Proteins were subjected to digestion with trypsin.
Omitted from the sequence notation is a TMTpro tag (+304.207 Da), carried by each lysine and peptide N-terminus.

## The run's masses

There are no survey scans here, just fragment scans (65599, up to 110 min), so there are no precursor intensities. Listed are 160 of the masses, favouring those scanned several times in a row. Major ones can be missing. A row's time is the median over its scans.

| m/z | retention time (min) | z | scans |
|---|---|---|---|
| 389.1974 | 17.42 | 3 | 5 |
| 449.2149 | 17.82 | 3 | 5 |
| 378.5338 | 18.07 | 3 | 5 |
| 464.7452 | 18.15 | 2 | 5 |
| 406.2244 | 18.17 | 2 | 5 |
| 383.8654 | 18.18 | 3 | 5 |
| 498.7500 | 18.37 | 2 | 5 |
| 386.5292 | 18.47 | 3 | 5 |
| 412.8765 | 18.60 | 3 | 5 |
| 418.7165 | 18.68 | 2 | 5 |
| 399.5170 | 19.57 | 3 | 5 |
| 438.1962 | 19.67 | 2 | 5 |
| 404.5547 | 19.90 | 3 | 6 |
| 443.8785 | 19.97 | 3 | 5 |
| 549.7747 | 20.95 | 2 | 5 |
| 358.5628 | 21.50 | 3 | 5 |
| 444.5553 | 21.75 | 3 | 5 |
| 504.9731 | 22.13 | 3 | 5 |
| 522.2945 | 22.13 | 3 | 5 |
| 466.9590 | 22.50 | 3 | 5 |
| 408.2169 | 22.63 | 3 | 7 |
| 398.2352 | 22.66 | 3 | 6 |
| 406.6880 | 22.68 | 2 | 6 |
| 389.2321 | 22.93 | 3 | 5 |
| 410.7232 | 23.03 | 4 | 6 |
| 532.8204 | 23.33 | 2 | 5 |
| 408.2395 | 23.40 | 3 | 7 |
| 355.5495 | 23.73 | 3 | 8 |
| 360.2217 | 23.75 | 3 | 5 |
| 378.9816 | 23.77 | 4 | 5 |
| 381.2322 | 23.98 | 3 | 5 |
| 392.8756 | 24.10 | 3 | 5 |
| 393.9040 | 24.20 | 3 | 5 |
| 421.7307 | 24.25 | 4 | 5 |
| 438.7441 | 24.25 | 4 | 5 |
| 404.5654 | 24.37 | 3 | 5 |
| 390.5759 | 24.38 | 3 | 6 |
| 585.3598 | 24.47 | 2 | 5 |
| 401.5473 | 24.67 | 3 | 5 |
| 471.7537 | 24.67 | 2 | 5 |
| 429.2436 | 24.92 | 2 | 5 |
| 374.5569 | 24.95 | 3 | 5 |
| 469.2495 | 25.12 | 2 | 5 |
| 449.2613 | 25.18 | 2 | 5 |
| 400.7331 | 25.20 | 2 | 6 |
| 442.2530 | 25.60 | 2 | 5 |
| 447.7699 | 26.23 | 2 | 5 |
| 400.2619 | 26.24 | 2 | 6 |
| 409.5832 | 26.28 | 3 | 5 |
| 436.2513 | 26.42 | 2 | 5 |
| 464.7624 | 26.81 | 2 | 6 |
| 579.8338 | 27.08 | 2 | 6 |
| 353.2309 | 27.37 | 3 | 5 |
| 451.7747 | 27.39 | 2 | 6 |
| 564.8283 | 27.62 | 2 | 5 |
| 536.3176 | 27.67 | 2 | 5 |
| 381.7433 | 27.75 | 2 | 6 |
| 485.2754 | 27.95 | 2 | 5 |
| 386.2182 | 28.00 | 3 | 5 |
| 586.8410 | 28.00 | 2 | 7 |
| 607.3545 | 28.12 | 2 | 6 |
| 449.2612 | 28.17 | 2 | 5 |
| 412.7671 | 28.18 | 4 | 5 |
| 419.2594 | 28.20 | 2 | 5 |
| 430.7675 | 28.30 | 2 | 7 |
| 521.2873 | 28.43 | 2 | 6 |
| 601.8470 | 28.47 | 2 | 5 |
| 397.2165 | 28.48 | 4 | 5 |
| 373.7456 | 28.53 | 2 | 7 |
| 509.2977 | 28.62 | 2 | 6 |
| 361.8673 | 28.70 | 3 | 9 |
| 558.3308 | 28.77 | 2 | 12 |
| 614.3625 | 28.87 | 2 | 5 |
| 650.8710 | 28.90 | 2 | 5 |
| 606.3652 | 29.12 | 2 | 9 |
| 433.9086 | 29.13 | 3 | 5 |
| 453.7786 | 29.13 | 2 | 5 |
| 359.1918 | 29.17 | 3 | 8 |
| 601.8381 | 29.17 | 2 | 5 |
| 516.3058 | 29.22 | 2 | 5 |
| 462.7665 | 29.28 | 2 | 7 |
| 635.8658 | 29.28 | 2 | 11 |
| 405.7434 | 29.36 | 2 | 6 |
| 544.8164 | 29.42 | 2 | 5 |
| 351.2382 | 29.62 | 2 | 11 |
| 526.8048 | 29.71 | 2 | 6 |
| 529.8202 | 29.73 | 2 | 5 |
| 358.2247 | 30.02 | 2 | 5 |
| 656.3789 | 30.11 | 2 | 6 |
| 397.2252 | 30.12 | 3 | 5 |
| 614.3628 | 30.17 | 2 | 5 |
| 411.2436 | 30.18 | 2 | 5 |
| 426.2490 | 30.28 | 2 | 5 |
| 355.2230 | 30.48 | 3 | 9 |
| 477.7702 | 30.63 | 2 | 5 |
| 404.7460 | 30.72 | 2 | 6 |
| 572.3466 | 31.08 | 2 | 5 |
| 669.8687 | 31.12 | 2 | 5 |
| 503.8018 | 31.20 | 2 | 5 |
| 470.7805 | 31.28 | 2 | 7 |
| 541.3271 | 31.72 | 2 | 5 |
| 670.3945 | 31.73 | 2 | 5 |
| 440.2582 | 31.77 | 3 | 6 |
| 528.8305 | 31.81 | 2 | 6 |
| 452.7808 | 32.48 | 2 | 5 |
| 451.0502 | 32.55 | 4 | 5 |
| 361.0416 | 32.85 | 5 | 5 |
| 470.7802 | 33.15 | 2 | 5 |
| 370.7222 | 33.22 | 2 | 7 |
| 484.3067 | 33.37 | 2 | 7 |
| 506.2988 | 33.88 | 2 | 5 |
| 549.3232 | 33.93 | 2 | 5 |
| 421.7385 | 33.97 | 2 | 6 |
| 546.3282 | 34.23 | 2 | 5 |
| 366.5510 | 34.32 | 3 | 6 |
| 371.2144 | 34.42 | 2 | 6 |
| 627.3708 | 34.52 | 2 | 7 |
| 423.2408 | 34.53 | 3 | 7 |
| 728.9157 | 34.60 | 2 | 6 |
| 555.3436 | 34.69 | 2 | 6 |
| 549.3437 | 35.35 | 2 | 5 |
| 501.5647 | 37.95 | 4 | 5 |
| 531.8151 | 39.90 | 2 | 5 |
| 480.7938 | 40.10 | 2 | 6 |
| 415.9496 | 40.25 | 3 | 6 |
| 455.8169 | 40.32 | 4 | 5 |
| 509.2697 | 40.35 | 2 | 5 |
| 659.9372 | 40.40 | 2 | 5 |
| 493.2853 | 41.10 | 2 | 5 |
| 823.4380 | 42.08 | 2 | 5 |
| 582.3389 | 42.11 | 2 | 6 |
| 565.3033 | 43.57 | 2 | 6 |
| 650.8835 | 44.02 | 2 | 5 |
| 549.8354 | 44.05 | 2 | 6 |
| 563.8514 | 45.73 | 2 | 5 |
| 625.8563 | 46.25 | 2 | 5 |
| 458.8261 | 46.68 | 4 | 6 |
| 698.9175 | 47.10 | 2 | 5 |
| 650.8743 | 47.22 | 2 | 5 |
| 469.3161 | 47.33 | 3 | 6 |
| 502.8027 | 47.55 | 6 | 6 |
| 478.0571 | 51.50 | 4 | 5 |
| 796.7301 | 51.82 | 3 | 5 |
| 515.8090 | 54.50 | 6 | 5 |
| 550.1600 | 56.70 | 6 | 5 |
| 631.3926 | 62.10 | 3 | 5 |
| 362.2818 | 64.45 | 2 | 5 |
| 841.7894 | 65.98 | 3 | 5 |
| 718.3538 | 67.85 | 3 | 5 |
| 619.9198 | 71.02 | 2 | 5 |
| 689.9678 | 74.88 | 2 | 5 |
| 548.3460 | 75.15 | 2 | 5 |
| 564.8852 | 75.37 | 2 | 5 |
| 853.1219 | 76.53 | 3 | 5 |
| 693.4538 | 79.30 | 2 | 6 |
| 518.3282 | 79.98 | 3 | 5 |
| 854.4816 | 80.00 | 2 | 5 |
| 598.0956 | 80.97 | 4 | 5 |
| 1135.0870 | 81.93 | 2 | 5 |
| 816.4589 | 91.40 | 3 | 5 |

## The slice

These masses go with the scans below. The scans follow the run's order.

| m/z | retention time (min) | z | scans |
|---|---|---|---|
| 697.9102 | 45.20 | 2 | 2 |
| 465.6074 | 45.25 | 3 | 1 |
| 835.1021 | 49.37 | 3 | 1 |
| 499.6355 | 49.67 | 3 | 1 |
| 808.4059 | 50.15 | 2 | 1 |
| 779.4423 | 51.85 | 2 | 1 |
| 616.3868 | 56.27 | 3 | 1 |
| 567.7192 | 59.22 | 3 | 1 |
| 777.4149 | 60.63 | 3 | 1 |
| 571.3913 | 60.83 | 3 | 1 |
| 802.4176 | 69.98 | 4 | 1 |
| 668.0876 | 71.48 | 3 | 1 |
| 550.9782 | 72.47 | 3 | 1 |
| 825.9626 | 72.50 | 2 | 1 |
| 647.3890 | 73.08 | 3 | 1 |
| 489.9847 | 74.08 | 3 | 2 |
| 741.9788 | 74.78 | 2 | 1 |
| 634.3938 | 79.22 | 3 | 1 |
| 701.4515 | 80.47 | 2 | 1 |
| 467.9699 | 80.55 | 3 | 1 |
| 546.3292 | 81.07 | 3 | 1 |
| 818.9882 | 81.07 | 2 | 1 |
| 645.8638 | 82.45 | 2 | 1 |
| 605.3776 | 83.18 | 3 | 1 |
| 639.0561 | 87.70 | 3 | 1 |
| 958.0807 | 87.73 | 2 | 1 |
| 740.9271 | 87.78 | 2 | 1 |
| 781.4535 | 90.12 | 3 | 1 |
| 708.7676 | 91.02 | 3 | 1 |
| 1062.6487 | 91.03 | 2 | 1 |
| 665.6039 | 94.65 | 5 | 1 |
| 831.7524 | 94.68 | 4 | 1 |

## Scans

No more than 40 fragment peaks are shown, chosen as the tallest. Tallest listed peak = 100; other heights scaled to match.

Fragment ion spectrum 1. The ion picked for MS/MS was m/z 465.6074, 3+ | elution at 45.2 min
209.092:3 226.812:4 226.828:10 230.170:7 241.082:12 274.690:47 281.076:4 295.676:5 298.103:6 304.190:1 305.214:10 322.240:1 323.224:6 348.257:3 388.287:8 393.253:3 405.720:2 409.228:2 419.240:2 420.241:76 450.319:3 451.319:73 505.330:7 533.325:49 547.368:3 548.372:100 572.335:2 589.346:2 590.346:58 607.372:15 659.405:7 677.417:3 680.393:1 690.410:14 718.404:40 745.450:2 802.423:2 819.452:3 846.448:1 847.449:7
Candidates:
1. DLGQEPK 0.98
What each peak is: 548.37 y2+; 420.24 b1+; 451.32 y1+; 590.35 b3+; 533.33 b2+; 274.69 y2++; 718.40 b4+; 690.41 a4+; 305.21 intact tag; 505.33 a2+; 847.45 b5+; 659.41 y3-H2O+; 677.42 y3+; 819.45 a5+; 572.34 b3-H2O+

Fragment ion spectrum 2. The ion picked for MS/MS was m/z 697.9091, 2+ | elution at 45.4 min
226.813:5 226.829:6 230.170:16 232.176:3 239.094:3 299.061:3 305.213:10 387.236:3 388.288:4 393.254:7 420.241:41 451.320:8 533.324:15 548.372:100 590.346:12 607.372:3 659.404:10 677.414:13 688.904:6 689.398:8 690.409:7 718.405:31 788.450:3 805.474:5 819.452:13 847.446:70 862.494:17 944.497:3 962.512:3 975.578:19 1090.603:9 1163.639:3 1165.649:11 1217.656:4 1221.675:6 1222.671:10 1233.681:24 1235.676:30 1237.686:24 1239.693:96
The same neutral mass as scan 1, at another charge and at about the same time. Shared peaks include that scan's b1+, b2+, b3+, b4+, b5+, y1+, y2+ and y3+.
Candidates:
1. DLGQEPK 0.99
What each peak is: 548.37 y2+; 847.45 b5+; 420.24 b1+; 718.41 b4+; 975.58 y6+; 862.49 y5+; 533.32 b2+; 819.45 a5+; 677.41 y3+; 590.35 b3+; 659.40 y3-H2O+; 305.21 intact tag; 451.32 y1+; 689.40 precursor-NH3++; 690.41 a4+; 688.90 precursor-H2O++; 805.47 y4+; 944.50 b6+; 788.45 y4-NH3+

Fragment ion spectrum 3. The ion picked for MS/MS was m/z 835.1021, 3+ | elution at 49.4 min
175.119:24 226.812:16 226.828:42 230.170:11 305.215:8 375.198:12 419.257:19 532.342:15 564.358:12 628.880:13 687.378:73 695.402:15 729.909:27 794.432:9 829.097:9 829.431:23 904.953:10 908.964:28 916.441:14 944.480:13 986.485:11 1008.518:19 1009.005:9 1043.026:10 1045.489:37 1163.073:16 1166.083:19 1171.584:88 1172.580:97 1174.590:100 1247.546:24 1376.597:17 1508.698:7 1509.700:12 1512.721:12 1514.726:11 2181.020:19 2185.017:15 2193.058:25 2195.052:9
Candidates:
1. NLYKESDENDAQIAER 0.99
What each peak is: 687.38 y6+; 1045.49 y9+; 908.96 b10++; 729.91 b7++; 1247.55 y11+; 175.12 y1+; 829.43 precursor-NH3+++; 1008.52 b12++; 419.26 b1+; 1376.60 y12+; 695.40 b3+; 532.34 b2+; 916.44 y8+; 628.88 b5++; 944.48 b11++; 564.36 b4++; 375.20 y3+; 986.49 y14++; 904.95 y13++; 1043.03 y15++; 829.10 precursor-H2O+++; 794.43 b8++; 305.22 intact tag

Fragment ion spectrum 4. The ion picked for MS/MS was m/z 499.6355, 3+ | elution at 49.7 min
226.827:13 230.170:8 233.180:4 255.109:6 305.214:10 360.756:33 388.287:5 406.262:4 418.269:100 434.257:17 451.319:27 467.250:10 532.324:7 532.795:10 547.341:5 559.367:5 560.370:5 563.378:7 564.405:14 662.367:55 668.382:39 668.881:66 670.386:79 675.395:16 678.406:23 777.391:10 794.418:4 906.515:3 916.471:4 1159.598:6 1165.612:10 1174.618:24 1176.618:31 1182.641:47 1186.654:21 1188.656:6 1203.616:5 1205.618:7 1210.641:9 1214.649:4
Candidates:
1. ELDDRLK 0.95
What each peak is: 418.27 y4++; 662.37 b3+; 360.76 y3++; 451.32 y1+; 434.26 b1+; 564.41 y2+; 777.39 b4+; 467.25 b5++; 305.21 intact tag; 532.32 y6++; 547.34 b2+; 406.26 a1+; 916.47 b5-NH3+

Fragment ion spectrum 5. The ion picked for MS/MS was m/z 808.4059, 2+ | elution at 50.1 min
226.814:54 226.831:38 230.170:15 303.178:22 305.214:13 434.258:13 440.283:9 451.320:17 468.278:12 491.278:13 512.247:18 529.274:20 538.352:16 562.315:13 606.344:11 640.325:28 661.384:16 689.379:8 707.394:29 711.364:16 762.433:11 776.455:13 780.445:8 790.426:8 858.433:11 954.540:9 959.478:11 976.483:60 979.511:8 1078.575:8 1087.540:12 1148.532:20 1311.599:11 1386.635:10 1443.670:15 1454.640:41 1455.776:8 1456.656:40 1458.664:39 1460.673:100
Candidates:
1. YGDAFTQPEQR 0.99
What each peak is: 976.48 y8+; 640.33 b3+; 303.18 y2+; 529.27 y4+; 1148.53 y10+; 512.25 y4-NH3+; 711.36 b4+; 305.21 intact tag; 1087.54 b7+; 468.28 b1+; 959.48 b6+; 858.43 b5+; 440.28 a1+

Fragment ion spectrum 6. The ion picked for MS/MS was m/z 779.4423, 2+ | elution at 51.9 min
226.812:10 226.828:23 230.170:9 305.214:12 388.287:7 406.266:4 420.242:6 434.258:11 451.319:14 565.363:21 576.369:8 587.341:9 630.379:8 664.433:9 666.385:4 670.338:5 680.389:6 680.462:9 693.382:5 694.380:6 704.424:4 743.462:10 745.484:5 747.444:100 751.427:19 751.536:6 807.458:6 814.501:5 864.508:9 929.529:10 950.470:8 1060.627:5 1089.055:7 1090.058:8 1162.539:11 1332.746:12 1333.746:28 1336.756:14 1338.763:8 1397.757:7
Candidates:
1. EM[Oxidation]IIADNK 0.99
What each peak is: 747.44 precursor-CH4SO++; 565.36 y2+; 751.43 y4+; 451.32 y1+; 305.21 intact tag; 434.26 b1+; 743.46 b4-CH4SO+; 929.53 b6-CH4SO+; 864.51 y5+; 630.38 b3-CH4SO+; 680.39 y3+; 807.46 b4+; 694.38 b3+; 814.50 b5-CH4SO+; 1060.63 y7-CH4SO+; 666.39 a3+; 406.27 a1+

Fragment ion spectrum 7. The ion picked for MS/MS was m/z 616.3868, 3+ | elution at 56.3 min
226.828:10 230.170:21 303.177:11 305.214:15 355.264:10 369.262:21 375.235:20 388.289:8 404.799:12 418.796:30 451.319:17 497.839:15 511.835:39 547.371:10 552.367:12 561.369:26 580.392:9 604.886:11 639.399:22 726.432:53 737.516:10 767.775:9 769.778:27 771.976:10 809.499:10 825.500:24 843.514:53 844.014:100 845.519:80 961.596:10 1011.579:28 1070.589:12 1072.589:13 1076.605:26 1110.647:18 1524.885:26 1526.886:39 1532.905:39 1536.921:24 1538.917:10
Candidates:
1. KVWVSSTK 0.90
What each peak is: 726.43 y4+; 511.84 b3++; 418.80 b2++; 1011.58 y6+; 561.37 b4++; 825.50 y5+; 639.40 y3+; 369.26 b1++; 1110.65 y7+; 451.32 y1+; 305.21 intact tag; 552.37 y2+; 604.89 b5++; 737.52 b1+

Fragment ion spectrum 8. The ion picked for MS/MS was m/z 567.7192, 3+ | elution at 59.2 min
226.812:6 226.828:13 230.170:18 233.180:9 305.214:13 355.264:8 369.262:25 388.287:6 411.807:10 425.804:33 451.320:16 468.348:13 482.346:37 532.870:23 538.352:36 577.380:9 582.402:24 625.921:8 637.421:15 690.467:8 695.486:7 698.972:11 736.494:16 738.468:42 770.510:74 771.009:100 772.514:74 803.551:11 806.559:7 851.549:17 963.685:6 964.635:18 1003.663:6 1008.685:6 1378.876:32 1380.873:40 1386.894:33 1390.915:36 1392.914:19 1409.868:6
Candidates:
1. KLITVSK 0.99
What each peak is: 738.47 y4+; 482.35 b3++; 538.35 y2+; 425.80 b2++; 369.26 b1++; 582.40 b5++; 532.87 b4++; 964.64 y6+; 851.55 y5+; 451.32 y1+; 637.42 y3+; 305.21 intact tag; 625.92 b6++; 963.69 b3+

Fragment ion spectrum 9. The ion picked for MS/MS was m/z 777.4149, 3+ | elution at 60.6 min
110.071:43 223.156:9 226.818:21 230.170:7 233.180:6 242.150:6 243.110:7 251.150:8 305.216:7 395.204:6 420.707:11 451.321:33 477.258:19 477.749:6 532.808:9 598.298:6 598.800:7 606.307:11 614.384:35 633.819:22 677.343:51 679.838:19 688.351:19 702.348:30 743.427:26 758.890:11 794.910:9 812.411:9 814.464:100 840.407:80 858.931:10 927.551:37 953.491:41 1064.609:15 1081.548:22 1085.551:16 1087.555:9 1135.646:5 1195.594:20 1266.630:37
Candidates:
1. GDEAYLQNAHIAEYK 0.99
What each peak is: 814.46 y4+; 840.41 b5+; 677.34 b4+; 110.07 immonium H; 953.49 b6+; 927.55 y5+; 1266.63 b9+; 614.38 y2+; 451.32 y1+; 702.35 b10++; 743.43 y3+; 1081.55 b7+; 1195.59 b8+; 1064.61 y6+; 606.31 b3+; 758.89 b11++; 858.93 b13++; 223.16 int HI-CO; 532.81 y6++; 812.41 a5+; 251.15 int HI; 243.11 int QN; 305.22 intact tag; 242.15 int LQ; 1135.65 y7+

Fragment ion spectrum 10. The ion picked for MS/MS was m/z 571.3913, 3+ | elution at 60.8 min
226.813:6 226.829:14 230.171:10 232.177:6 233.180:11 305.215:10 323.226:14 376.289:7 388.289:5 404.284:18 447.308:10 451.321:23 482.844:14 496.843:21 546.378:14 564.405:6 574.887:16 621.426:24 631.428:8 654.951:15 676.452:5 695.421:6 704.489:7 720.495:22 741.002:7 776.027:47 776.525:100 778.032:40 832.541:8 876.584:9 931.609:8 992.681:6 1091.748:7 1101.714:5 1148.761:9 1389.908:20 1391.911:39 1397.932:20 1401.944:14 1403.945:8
Candidates:
1. VKGVVGIK 0.99
What each peak is: 621.43 y3+; 451.32 y1+; 720.50 y4+; 496.84 b4++; 404.28 b1+; 574.89 b6++; 654.95 y7++; 546.38 b5++; 305.22 intact tag; 447.31 b3++; 876.58 y6+; 1148.76 b6+; 631.43 b7++; 376.29 a1+; 1091.75 b5+; 564.41 y2+; 992.68 b4+

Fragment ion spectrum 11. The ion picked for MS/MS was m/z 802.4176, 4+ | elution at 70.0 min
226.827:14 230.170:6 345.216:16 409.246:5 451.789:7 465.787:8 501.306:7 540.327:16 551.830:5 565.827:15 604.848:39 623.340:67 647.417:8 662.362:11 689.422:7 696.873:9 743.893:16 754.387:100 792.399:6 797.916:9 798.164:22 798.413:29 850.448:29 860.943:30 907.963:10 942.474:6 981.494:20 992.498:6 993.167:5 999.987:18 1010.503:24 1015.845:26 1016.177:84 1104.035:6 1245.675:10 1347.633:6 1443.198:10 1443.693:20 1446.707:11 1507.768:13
Candidates:
1. LRDQLAEDFDVNYDESQSIGKR 0.99
What each peak is: 754.39 b10++; 623.34 b8++; 604.85 y8++; 860.94 b12++; 850.45 y12++; 798.41 precursor-NH3++++ isotope; 798.16 precursor-NH3++++; 981.49 y14++; 999.99 b14++; 345.22 b3++; 540.33 y7++; 743.89 y10++; 565.83 b7++; 1507.77 b10+; 662.36 y9++; 1245.68 b8+; 907.96 y13++; 797.92 precursor-H2O++++; 696.87 b9++; 647.42 y3-NH3+; 465.79 b5++; 501.31 b6++; 689.42 b3+; 942.47 b13++; 792.40 y11-NH3++; 409.25 b4++

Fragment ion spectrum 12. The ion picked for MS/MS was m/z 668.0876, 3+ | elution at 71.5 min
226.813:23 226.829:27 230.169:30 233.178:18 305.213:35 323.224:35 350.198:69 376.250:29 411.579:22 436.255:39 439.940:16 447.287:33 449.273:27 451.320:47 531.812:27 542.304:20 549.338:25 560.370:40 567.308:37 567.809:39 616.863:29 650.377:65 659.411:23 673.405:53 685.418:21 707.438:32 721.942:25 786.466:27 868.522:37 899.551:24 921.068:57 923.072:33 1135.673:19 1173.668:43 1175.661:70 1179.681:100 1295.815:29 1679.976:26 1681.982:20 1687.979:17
Candidates:
1. AAIFPLSDKK 0.99
What each peak is: 451.32 y1+; 560.37 b3+; 305.21 intact tag; 447.29 b2+; 707.44 b4+; 1295.82 y6+; 376.25 b1+; 721.94 y7++

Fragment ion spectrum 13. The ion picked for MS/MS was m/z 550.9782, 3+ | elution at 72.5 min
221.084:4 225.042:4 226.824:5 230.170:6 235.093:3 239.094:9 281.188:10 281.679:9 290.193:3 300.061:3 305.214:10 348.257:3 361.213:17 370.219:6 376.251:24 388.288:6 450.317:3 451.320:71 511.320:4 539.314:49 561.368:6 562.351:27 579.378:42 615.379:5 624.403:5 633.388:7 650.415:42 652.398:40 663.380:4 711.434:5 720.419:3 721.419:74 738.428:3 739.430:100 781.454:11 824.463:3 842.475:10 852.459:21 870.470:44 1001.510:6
Candidates:
1. AYLSMMAQK 0.99
What each peak is: 739.43 b4+; 721.42 b4-H2O+; 451.32 y1+; 539.31 b2+; 870.47 b5+; 579.38 y2+; 650.42 y3+; 652.40 b3+; 562.35 y2-NH3+; 376.25 b1+; 852.46 b5-H2O+; 781.45 y4+; 842.48 a5+; 305.21 intact tag; 281.68 y2-NH3++; 633.39 y3-NH3+; 1001.51 b6+; 561.37 y2-H2O+; 711.43 a4+; 624.40 a3+; 511.32 a2+; 290.19 y2++; 348.26 a1+

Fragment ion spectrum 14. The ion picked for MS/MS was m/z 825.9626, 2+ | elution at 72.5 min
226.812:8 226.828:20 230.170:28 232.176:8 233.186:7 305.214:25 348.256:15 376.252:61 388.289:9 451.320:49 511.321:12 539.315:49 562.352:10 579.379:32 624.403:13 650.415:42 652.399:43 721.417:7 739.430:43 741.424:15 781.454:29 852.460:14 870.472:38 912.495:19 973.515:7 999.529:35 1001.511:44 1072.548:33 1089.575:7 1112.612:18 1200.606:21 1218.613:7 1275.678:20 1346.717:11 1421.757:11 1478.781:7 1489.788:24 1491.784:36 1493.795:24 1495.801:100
The same neutral mass as scan 13, in a different charge state and at about the same time. The peaks in common include that scan's b3+, b4+, b5+, b6+, y1+, y2+, y3+ and y4+.
Candidates:
1. AYLSMMAQK 0.99
What each peak is: 376.25 b1+; 539.32 b2+; 451.32 y1+; 1001.51 b6+; 652.40 b3+; 739.43 b4+; 650.42 y3+; 870.47 b5+; 999.53 y6+; 1072.55 b7+; 579.38 y2+; 781.45 y4+; 305.21 intact tag; 1200.61 b8+; 1275.68 y8+; 912.50 y5+; 1112.61 y7+; 348.26 a1+; 852.46 b5-H2O+; 624.40 a3+; 511.32 a2+; 562.35 y2-NH3+; 721.42 b4-H2O+; 973.52 a6+

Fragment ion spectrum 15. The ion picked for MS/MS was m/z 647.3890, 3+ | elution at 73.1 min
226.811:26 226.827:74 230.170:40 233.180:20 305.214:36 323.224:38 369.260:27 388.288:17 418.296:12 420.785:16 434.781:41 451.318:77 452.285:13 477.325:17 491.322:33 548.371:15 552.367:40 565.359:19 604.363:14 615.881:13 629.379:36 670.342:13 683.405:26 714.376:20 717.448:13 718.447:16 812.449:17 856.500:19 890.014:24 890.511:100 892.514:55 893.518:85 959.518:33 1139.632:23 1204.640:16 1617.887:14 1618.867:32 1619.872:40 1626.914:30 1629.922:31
Candidates:
1. KMIFEMTK 0.99
What each peak is: 451.32 y1+; 434.78 b2++; 552.37 y2+; 629.38 b5++; 305.21 intact tag; 491.32 b3++; 959.52 y5+; 369.26 b1++; 683.41 y3+; 812.45 y4+

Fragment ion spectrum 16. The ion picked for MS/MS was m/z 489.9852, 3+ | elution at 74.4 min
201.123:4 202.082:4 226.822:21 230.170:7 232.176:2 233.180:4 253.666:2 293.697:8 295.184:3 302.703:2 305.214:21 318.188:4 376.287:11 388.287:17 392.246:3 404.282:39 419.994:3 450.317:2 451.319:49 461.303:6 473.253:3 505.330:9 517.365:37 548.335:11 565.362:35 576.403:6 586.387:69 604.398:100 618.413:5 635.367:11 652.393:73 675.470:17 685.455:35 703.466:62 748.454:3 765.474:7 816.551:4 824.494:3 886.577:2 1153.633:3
Candidates:
1. VLSVISNK 0.99
What each peak is: 604.40 b3+; 652.39 y3+; 586.39 b3-H2O+; 703.47 b4+; 451.32 y1+; 404.28 b1+; 517.37 b2+; 685.46 b4-H2O+; 565.36 y2+; 305.21 intact tag; 675.47 a4+; 376.29 a1+; 635.37 y3-NH3+; 548.34 y2-NH3+; 765.47 y4+; 576.40 a3+; 816.55 b5+; 201.12 int LS; 318.19 y3-NH3++; 202.08 int SN; 748.45 y4-NH3+

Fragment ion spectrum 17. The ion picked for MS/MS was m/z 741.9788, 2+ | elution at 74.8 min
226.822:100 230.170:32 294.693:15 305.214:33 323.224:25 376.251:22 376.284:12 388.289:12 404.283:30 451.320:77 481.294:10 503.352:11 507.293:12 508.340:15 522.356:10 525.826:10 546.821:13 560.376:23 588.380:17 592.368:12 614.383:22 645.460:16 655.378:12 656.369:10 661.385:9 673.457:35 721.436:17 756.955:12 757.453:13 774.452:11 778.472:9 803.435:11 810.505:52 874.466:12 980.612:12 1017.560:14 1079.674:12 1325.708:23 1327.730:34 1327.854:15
Candidates:
1. VVGLPVYK 0.99
What each peak is: 451.32 y1+; 810.51 y4+; 673.46 b4+; 305.21 intact tag; 404.28 b1+; 560.38 b3+; 614.38 y2+; 645.46 a4+; 1079.67 y7+; 376.28 a1+; 980.61 y6+; 503.35 b2+

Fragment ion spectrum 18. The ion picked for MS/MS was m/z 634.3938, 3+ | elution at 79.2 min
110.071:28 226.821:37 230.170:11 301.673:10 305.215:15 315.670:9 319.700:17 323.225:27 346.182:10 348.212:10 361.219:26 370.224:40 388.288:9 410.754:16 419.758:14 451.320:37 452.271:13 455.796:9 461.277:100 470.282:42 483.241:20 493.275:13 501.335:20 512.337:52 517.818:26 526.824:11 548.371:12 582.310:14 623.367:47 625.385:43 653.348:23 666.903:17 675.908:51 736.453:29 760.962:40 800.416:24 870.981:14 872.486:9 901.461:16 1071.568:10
Candidates:
1. PVHTVTLLLGDK 0.99
What each peak is: 461.28 b6-H2O++; 623.37 y3+; 470.28 b6++; 370.22 b4++; 451.32 y1+; 736.45 y4+; 110.07 immonium H; 517.82 b7-H2O++; 361.22 b4-H2O++; 501.34 b2+; 319.70 b3++; 410.75 b5-H2O++; 305.22 intact tag; 419.76 b5++; 526.82 b7++

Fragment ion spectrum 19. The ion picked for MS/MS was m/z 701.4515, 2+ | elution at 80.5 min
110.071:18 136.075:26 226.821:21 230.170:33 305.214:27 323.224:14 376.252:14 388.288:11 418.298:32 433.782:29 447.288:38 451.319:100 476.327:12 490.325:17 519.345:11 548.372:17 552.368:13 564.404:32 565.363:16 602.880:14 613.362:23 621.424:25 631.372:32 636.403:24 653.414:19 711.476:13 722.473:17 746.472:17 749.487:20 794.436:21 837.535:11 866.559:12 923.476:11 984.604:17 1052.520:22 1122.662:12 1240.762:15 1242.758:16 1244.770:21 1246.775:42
Candidates:
1. LFALTTK 0.99
What each peak is: 451.32 y1+; 418.30 b1+; 305.21 intact tag; 636.40 b3+; 749.49 b4+; 653.41 y3+; 984.60 y6+; 565.36 b2+; 552.37 y2+; 837.54 y5+

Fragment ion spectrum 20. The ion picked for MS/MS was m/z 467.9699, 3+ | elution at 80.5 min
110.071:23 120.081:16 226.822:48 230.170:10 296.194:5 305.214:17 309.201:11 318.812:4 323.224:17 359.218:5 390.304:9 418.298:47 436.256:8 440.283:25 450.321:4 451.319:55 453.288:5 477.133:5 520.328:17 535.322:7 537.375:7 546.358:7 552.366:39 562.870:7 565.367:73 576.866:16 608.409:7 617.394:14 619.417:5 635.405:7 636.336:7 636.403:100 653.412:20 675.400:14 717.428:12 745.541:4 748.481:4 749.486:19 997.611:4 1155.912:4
Same neutral mass as scan 19, at another charge and at about the same time. Recurring here: that scan's b1+, b2+, b3+, b4+, y1+, y2+ and y3+.
Candidates:
1. LFALTTK 0.98
What each peak is: 636.40 b3+; 565.37 b2+; 451.32 y1+; 418.30 b1+; 552.37 y2+; 653.41 y3+; 749.49 b4+; 305.21 intact tag; 120.08 immonium F; 390.30 a1+; 635.41 y3-H2O+; 608.41 a3+; 537.38 a2+; 748.48 y4-H2O+

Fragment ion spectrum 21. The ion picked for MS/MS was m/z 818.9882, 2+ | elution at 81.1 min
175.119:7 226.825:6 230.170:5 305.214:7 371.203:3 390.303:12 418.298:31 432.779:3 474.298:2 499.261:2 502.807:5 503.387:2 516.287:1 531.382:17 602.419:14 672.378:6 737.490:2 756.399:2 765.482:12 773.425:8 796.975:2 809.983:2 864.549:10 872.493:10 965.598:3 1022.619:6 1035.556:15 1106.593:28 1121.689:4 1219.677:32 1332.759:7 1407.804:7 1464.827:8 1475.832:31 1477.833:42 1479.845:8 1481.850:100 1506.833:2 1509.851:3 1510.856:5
Candidates:
1. LIAYVTGVQNVR 0.99
What each peak is: 1219.68 y11+; 418.30 b1+; 1106.59 y10+; 531.38 b2+; 1035.56 y9+; 602.42 b3+; 765.48 b4+; 390.30 a1+; 872.49 y8+; 864.55 b5+; 773.43 y7+; 305.21 intact tag; 175.12 y1+; 672.38 y6+; 1022.62 b7+; 1121.69 b8+; 371.20 y3-NH3+; 965.60 b6+; 499.26 y4-NH3+; 503.39 a2+; 737.49 a4+; 809.98 precursor-H2O++; 756.40 y7-NH3+; 516.29 y4+

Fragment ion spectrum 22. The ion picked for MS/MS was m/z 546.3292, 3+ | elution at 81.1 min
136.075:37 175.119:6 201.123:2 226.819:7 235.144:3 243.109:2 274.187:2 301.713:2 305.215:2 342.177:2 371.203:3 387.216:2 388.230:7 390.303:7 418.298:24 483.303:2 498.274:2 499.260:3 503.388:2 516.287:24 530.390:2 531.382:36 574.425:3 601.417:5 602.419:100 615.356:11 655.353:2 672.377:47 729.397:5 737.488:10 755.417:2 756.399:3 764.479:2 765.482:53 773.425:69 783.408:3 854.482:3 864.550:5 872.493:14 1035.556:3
Same neutral mass as scan 21, in a different charge state and at about the same time. The peaks in common include scan 21's b4+, b5+, y1+, y4+, y6+, y7+, y8+ and y9+.
Candidates:
1. LIAYVTGVQNVR 0.99
What each peak is: 602.42 b3+; 773.43 y7+; 765.48 b4+; 672.38 y6+; 136.08 immonium Y; 531.38 b2+; 418.30 b1+; 516.29 y4+; 872.49 y8+; 615.36 y5+; 737.49 a4+; 388.23 y3+; 390.30 a1+; 175.12 y1+; 864.55 b5+; 574.43 a3+; 371.20 y3-NH3+; 1035.56 y9+; 756.40 y7-NH3+; 854.48 y8-H2O+; 499.26 y4-NH3+; 274.19 y2+; 755.42 y7-H2O+; 305.22 intact tag; 498.27 y4-H2O+; 387.22 y7++; 503.39 a2+; 655.35 y6-NH3+; 201.12 int VT; 342.18 int VQN; 243.11 int QN

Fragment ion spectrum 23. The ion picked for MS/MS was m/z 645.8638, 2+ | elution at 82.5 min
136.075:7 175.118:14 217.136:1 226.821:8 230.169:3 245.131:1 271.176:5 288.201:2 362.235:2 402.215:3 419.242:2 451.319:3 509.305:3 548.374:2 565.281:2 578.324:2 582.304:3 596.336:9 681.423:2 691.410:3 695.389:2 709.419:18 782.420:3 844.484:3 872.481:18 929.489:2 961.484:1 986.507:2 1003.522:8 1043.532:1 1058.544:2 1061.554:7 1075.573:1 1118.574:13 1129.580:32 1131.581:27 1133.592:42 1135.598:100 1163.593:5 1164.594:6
Candidates:
1. GFSLYMLR 0.99
What each peak is: 709.42 b4+; 872.48 b5+; 175.12 y1+; 596.34 b3+; 1003.52 b6+; 136.08 immonium Y; 271.18 y2-NH3+; 402.22 y3-NH3+; 509.31 b2+; 844.48 a5+; 782.42 y6+; 582.30 y4+; 691.41 b4-H2O+; 681.42 a4+; 565.28 y4-NH3+; 419.24 y3+; 929.49 y7+; 362.24 b1+; 695.39 y5+; 578.32 b3-H2O+; 288.20 y2+

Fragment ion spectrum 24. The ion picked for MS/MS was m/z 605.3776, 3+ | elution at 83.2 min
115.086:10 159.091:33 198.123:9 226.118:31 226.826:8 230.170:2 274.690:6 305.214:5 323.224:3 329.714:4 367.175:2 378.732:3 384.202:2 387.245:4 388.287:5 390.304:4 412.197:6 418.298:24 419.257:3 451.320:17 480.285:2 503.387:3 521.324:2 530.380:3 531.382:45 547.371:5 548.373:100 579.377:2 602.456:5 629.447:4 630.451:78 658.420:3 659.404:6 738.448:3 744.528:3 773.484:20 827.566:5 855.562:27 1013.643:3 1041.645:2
Candidates:
1. LIVPQWPQPK 0.99
What each peak is: 548.37 y2+; 630.45 b3+; 531.38 b2+; 159.09 immonium W; 226.12 int PQ; 855.56 b5+; 418.30 b1+; 773.48 y4+; 451.32 y1+; 198.12 int PQ-CO; 659.40 y3-NH3+; 412.20 int PQW; 274.69 y2++; 305.21 intact tag; 827.57 a5+; 602.46 a3+; 390.30 a1+; 387.25 y4++; 658.42 y3-H2O+; 503.39 a2+; 378.73 y4-NH3++; 1013.64 a6+; 1041.65 b6+; 480.29 y5++

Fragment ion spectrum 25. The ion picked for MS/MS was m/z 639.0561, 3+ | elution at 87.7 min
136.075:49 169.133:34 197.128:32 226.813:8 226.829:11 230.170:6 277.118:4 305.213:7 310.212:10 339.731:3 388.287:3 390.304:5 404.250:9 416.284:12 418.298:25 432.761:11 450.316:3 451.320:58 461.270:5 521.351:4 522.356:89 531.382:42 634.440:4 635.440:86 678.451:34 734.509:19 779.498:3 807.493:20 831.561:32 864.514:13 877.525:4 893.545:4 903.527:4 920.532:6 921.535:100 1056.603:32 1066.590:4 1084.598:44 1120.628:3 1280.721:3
Candidates:
1. LLFEGGYPVLAK 0.99
What each peak is: 921.54 b6+; 522.36 y2+; 635.44 y3+; 451.32 y1+; 136.08 immonium Y; 1084.60 b7+; 531.38 b2+; 678.45 b3+; 169.13 int PV-CO; 1056.60 a7+; 831.56 y5+; 197.13 int PV; 418.30 b1+; 807.49 b4+; 734.51 y4+; 864.51 b5+; 416.28 y5++; 310.21 int PVL; 305.21 intact tag; 390.30 a1+; 277.12 int FE; 893.55 a6+; 1066.59 b7-H2O+; 903.53 b6-H2O+; 779.50 a4+; 1280.72 b9+

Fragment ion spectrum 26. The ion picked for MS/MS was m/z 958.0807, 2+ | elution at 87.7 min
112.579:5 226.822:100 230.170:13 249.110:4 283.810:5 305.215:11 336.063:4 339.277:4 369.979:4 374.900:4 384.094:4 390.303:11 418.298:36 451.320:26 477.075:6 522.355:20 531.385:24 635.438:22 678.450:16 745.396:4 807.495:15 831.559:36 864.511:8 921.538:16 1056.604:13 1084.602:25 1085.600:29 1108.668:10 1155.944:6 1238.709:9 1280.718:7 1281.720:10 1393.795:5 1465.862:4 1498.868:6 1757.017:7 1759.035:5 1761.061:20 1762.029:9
The same neutral mass as scan 25, at another charge and at about the same time. The peaks in common include that scan's b5+, b6+, b7+, b9+, y1+, y2+, y3+ and y5+.
Candidates:
1. LLFEGGYPVLAK 0.99
What each peak is: 418.30 b1+; 831.56 y5+; 1085.60 b7+ isotope; 451.32 y1+; 1084.60 b7+; 531.39 b2+; 635.44 y3+; 522.36 y2+; 678.45 b3+; 921.54 b6+; 807.50 b4+; 1056.60 a7+; 390.30 a1+; 305.22 intact tag; 1281.72 b9+ isotope; 1108.67 y8+; 864.51 b5+; 1280.72 b9+; 1393.80 b10+

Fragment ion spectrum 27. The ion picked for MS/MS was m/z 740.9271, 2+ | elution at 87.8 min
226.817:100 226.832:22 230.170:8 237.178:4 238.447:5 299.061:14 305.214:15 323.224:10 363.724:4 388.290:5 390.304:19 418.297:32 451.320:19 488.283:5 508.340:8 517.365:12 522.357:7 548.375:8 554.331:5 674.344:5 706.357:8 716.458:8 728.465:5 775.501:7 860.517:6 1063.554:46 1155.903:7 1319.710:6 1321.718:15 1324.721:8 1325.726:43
Candidates: no peptide assigned

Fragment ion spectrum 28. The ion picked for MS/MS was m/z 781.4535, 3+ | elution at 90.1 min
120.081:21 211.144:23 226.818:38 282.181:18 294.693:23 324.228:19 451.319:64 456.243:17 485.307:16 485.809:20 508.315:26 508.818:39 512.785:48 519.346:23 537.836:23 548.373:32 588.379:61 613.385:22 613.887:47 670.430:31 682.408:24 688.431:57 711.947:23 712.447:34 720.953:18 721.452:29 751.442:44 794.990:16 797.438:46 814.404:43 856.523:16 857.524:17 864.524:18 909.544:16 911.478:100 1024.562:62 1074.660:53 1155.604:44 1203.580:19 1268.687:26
Candidates:
1. TLYDNLMLPLLYHK 0.99
What each peak is: 911.48 b5+; 451.32 y1+; 1024.56 b6+; 588.38 y2+; 1074.66 y6+; 797.44 b4+; 1155.60 b7+; 751.44 y3+; 1268.69 b8+; 682.41 b3+; 519.35 b2+; 294.69 y2++; 537.84 y6++; 211.14 int LP; 324.23 int LPL; 864.52 y4+

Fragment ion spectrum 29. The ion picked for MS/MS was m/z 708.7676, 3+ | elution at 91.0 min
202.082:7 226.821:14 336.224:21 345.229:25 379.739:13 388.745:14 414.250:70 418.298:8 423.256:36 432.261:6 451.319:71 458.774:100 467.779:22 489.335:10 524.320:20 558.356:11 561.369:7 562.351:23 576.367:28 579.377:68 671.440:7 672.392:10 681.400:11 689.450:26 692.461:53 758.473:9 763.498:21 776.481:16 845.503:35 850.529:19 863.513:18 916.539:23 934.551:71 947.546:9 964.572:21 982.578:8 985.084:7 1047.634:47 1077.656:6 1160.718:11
Candidates:
1. LASLSSALLNSALQK 0.99
What each peak is: 934.55 b7+; 451.32 y1+; 579.38 y2+; 692.46 y3+; 1047.63 b8+; 845.50 b6-H2O+; 576.37 b3+; 689.45 b4+; 916.54 b7-H2O+; 562.35 y2-NH3+; 763.50 y4+; 964.57 y6+; 850.53 y5+; 863.51 b6+; 776.48 b5+; 558.36 b3-H2O+; 1160.72 b9+; 489.34 b2+; 947.55 y6-NH3+; 758.47 b5-H2O+; 418.30 b1+; 671.44 b4-H2O+; 202.08 int NS; 561.37 y2-H2O+; 1077.66 y7+

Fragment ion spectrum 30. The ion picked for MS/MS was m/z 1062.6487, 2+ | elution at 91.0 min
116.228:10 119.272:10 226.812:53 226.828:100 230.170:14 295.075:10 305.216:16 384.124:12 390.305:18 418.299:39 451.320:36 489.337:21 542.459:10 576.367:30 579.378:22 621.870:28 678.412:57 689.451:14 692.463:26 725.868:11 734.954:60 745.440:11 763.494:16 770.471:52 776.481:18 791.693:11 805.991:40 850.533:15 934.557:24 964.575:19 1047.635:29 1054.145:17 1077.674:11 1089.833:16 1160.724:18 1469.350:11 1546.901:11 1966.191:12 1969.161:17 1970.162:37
The same neutral mass as scan 29, at another charge and at about the same time. Recurring here: scan 29's b8+, b9+, y1+, y2+, y3+, y4+, y5+ and y6+.
Candidates:
1. LASLSSALLNSALQK 0.99
What each peak is: 418.30 b1+; 451.32 y1+; 576.37 b3+; 1047.64 b8+; 692.46 y3+; 934.56 b7+; 579.38 y2+; 489.34 b2+; 964.58 y6+; 776.48 b5+; 1160.72 b9+; 390.31 a1+; 1054.15 precursor-NH3++; 763.49 y4+; 305.22 intact tag; 850.53 y5+; 689.45 b4+

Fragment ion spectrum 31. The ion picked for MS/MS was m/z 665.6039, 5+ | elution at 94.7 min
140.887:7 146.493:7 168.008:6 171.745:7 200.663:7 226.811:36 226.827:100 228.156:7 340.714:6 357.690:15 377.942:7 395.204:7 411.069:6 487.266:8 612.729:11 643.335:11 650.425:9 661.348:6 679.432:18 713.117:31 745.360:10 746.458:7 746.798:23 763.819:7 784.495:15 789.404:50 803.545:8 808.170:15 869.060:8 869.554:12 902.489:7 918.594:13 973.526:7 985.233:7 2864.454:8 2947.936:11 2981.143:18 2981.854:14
Candidates:
1. DGPSAGIALTTSIVSAIMKVPVKR 0.90
What each peak is: 789.40 b6+; 713.12 y14+++; 746.80 y15+++; 679.43 y13+++; 784.50 y16+++; 808.17 y17+++; 918.59 y11++; 643.34 b4-H2O+; 612.73 y11+++; 650.43 y12+++; 869.06 y10++; 803.55 y4+; 973.53 b8+; 902.49 b7+; 661.35 b4+

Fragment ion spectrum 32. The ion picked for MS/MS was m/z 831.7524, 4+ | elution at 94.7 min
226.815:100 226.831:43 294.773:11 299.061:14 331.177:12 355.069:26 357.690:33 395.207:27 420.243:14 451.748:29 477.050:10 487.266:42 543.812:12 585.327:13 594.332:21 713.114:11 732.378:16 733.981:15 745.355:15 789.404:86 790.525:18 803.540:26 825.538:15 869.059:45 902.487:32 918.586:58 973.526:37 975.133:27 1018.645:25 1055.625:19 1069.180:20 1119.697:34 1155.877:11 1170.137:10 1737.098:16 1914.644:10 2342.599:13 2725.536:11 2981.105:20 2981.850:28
Same neutral mass as scan 31, at another charge and at about the same time. Recurring here: scan 31's b6+, b7+, b8+, y4+, y10++, y11++ and y14+++.
Candidates:
1. DGPSAGIALTTSIVSAIMKVPVKR 0.99
What each peak is: 789.40 b6+; 918.59 y11++; 869.06 y10++; 973.53 b8+; 1119.70 y15++; 902.49 b7+; 975.13 y12++; 803.54 y4+; 1018.65 y13++; 1069.18 y14++; 732.38 b5+; 1737.10 y10+; 825.54 y9++; 420.24 b1+; 713.11 y14+++

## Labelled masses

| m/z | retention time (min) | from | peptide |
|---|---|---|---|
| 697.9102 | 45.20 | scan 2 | DLGQEPK |
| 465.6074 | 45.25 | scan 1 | DLGQEPK |
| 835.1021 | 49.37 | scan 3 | NLYKESDENDAQIAER |
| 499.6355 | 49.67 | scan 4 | ELDDRLK |
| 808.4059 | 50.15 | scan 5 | YGDAFTQPEQR |
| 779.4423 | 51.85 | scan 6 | EM[Oxidation]IIADNK |
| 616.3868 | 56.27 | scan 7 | KVWVSSTK |
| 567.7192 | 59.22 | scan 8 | KLITVSK |
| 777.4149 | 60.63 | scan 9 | GDEAYLQNAHIAEYK |
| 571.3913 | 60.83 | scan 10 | VKGVVGIK |
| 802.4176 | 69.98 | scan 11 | LRDQLAEDFDVNYDESQSIGKR |
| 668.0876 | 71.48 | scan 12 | AAIFPLSDKK |
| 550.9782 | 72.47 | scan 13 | AYLSMMAQK |
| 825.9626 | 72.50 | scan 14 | AYLSMMAQK |
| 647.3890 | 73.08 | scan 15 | KMIFEMTK |
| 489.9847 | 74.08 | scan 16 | VLSVISNK |
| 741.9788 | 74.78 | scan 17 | VVGLPVYK |
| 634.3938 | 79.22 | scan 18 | PVHTVTLLLGDK |
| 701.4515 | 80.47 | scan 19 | LFALTTK |
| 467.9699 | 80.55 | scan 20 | LFALTTK |
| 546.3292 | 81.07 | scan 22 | LIAYVTGVQNVR |
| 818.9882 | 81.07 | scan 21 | LIAYVTGVQNVR |
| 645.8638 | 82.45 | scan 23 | GFSLYMLR |
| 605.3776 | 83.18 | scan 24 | LIVPQWPQPK |
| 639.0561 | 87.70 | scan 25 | LLFEGGYPVLAK |
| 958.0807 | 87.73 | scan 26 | LLFEGGYPVLAK |
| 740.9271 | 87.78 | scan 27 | unknown |
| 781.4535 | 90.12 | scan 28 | TLYDNLMLPLLYHK |
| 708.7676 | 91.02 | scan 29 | LASLSSALLNSALQK |
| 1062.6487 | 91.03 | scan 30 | LASLSSALLNSALQK |
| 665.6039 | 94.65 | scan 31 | DGPSAGIALTTSIVSAIMKVPVKR |
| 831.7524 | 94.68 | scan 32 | DGPSAGIALTTSIVSAIMKVPVKR |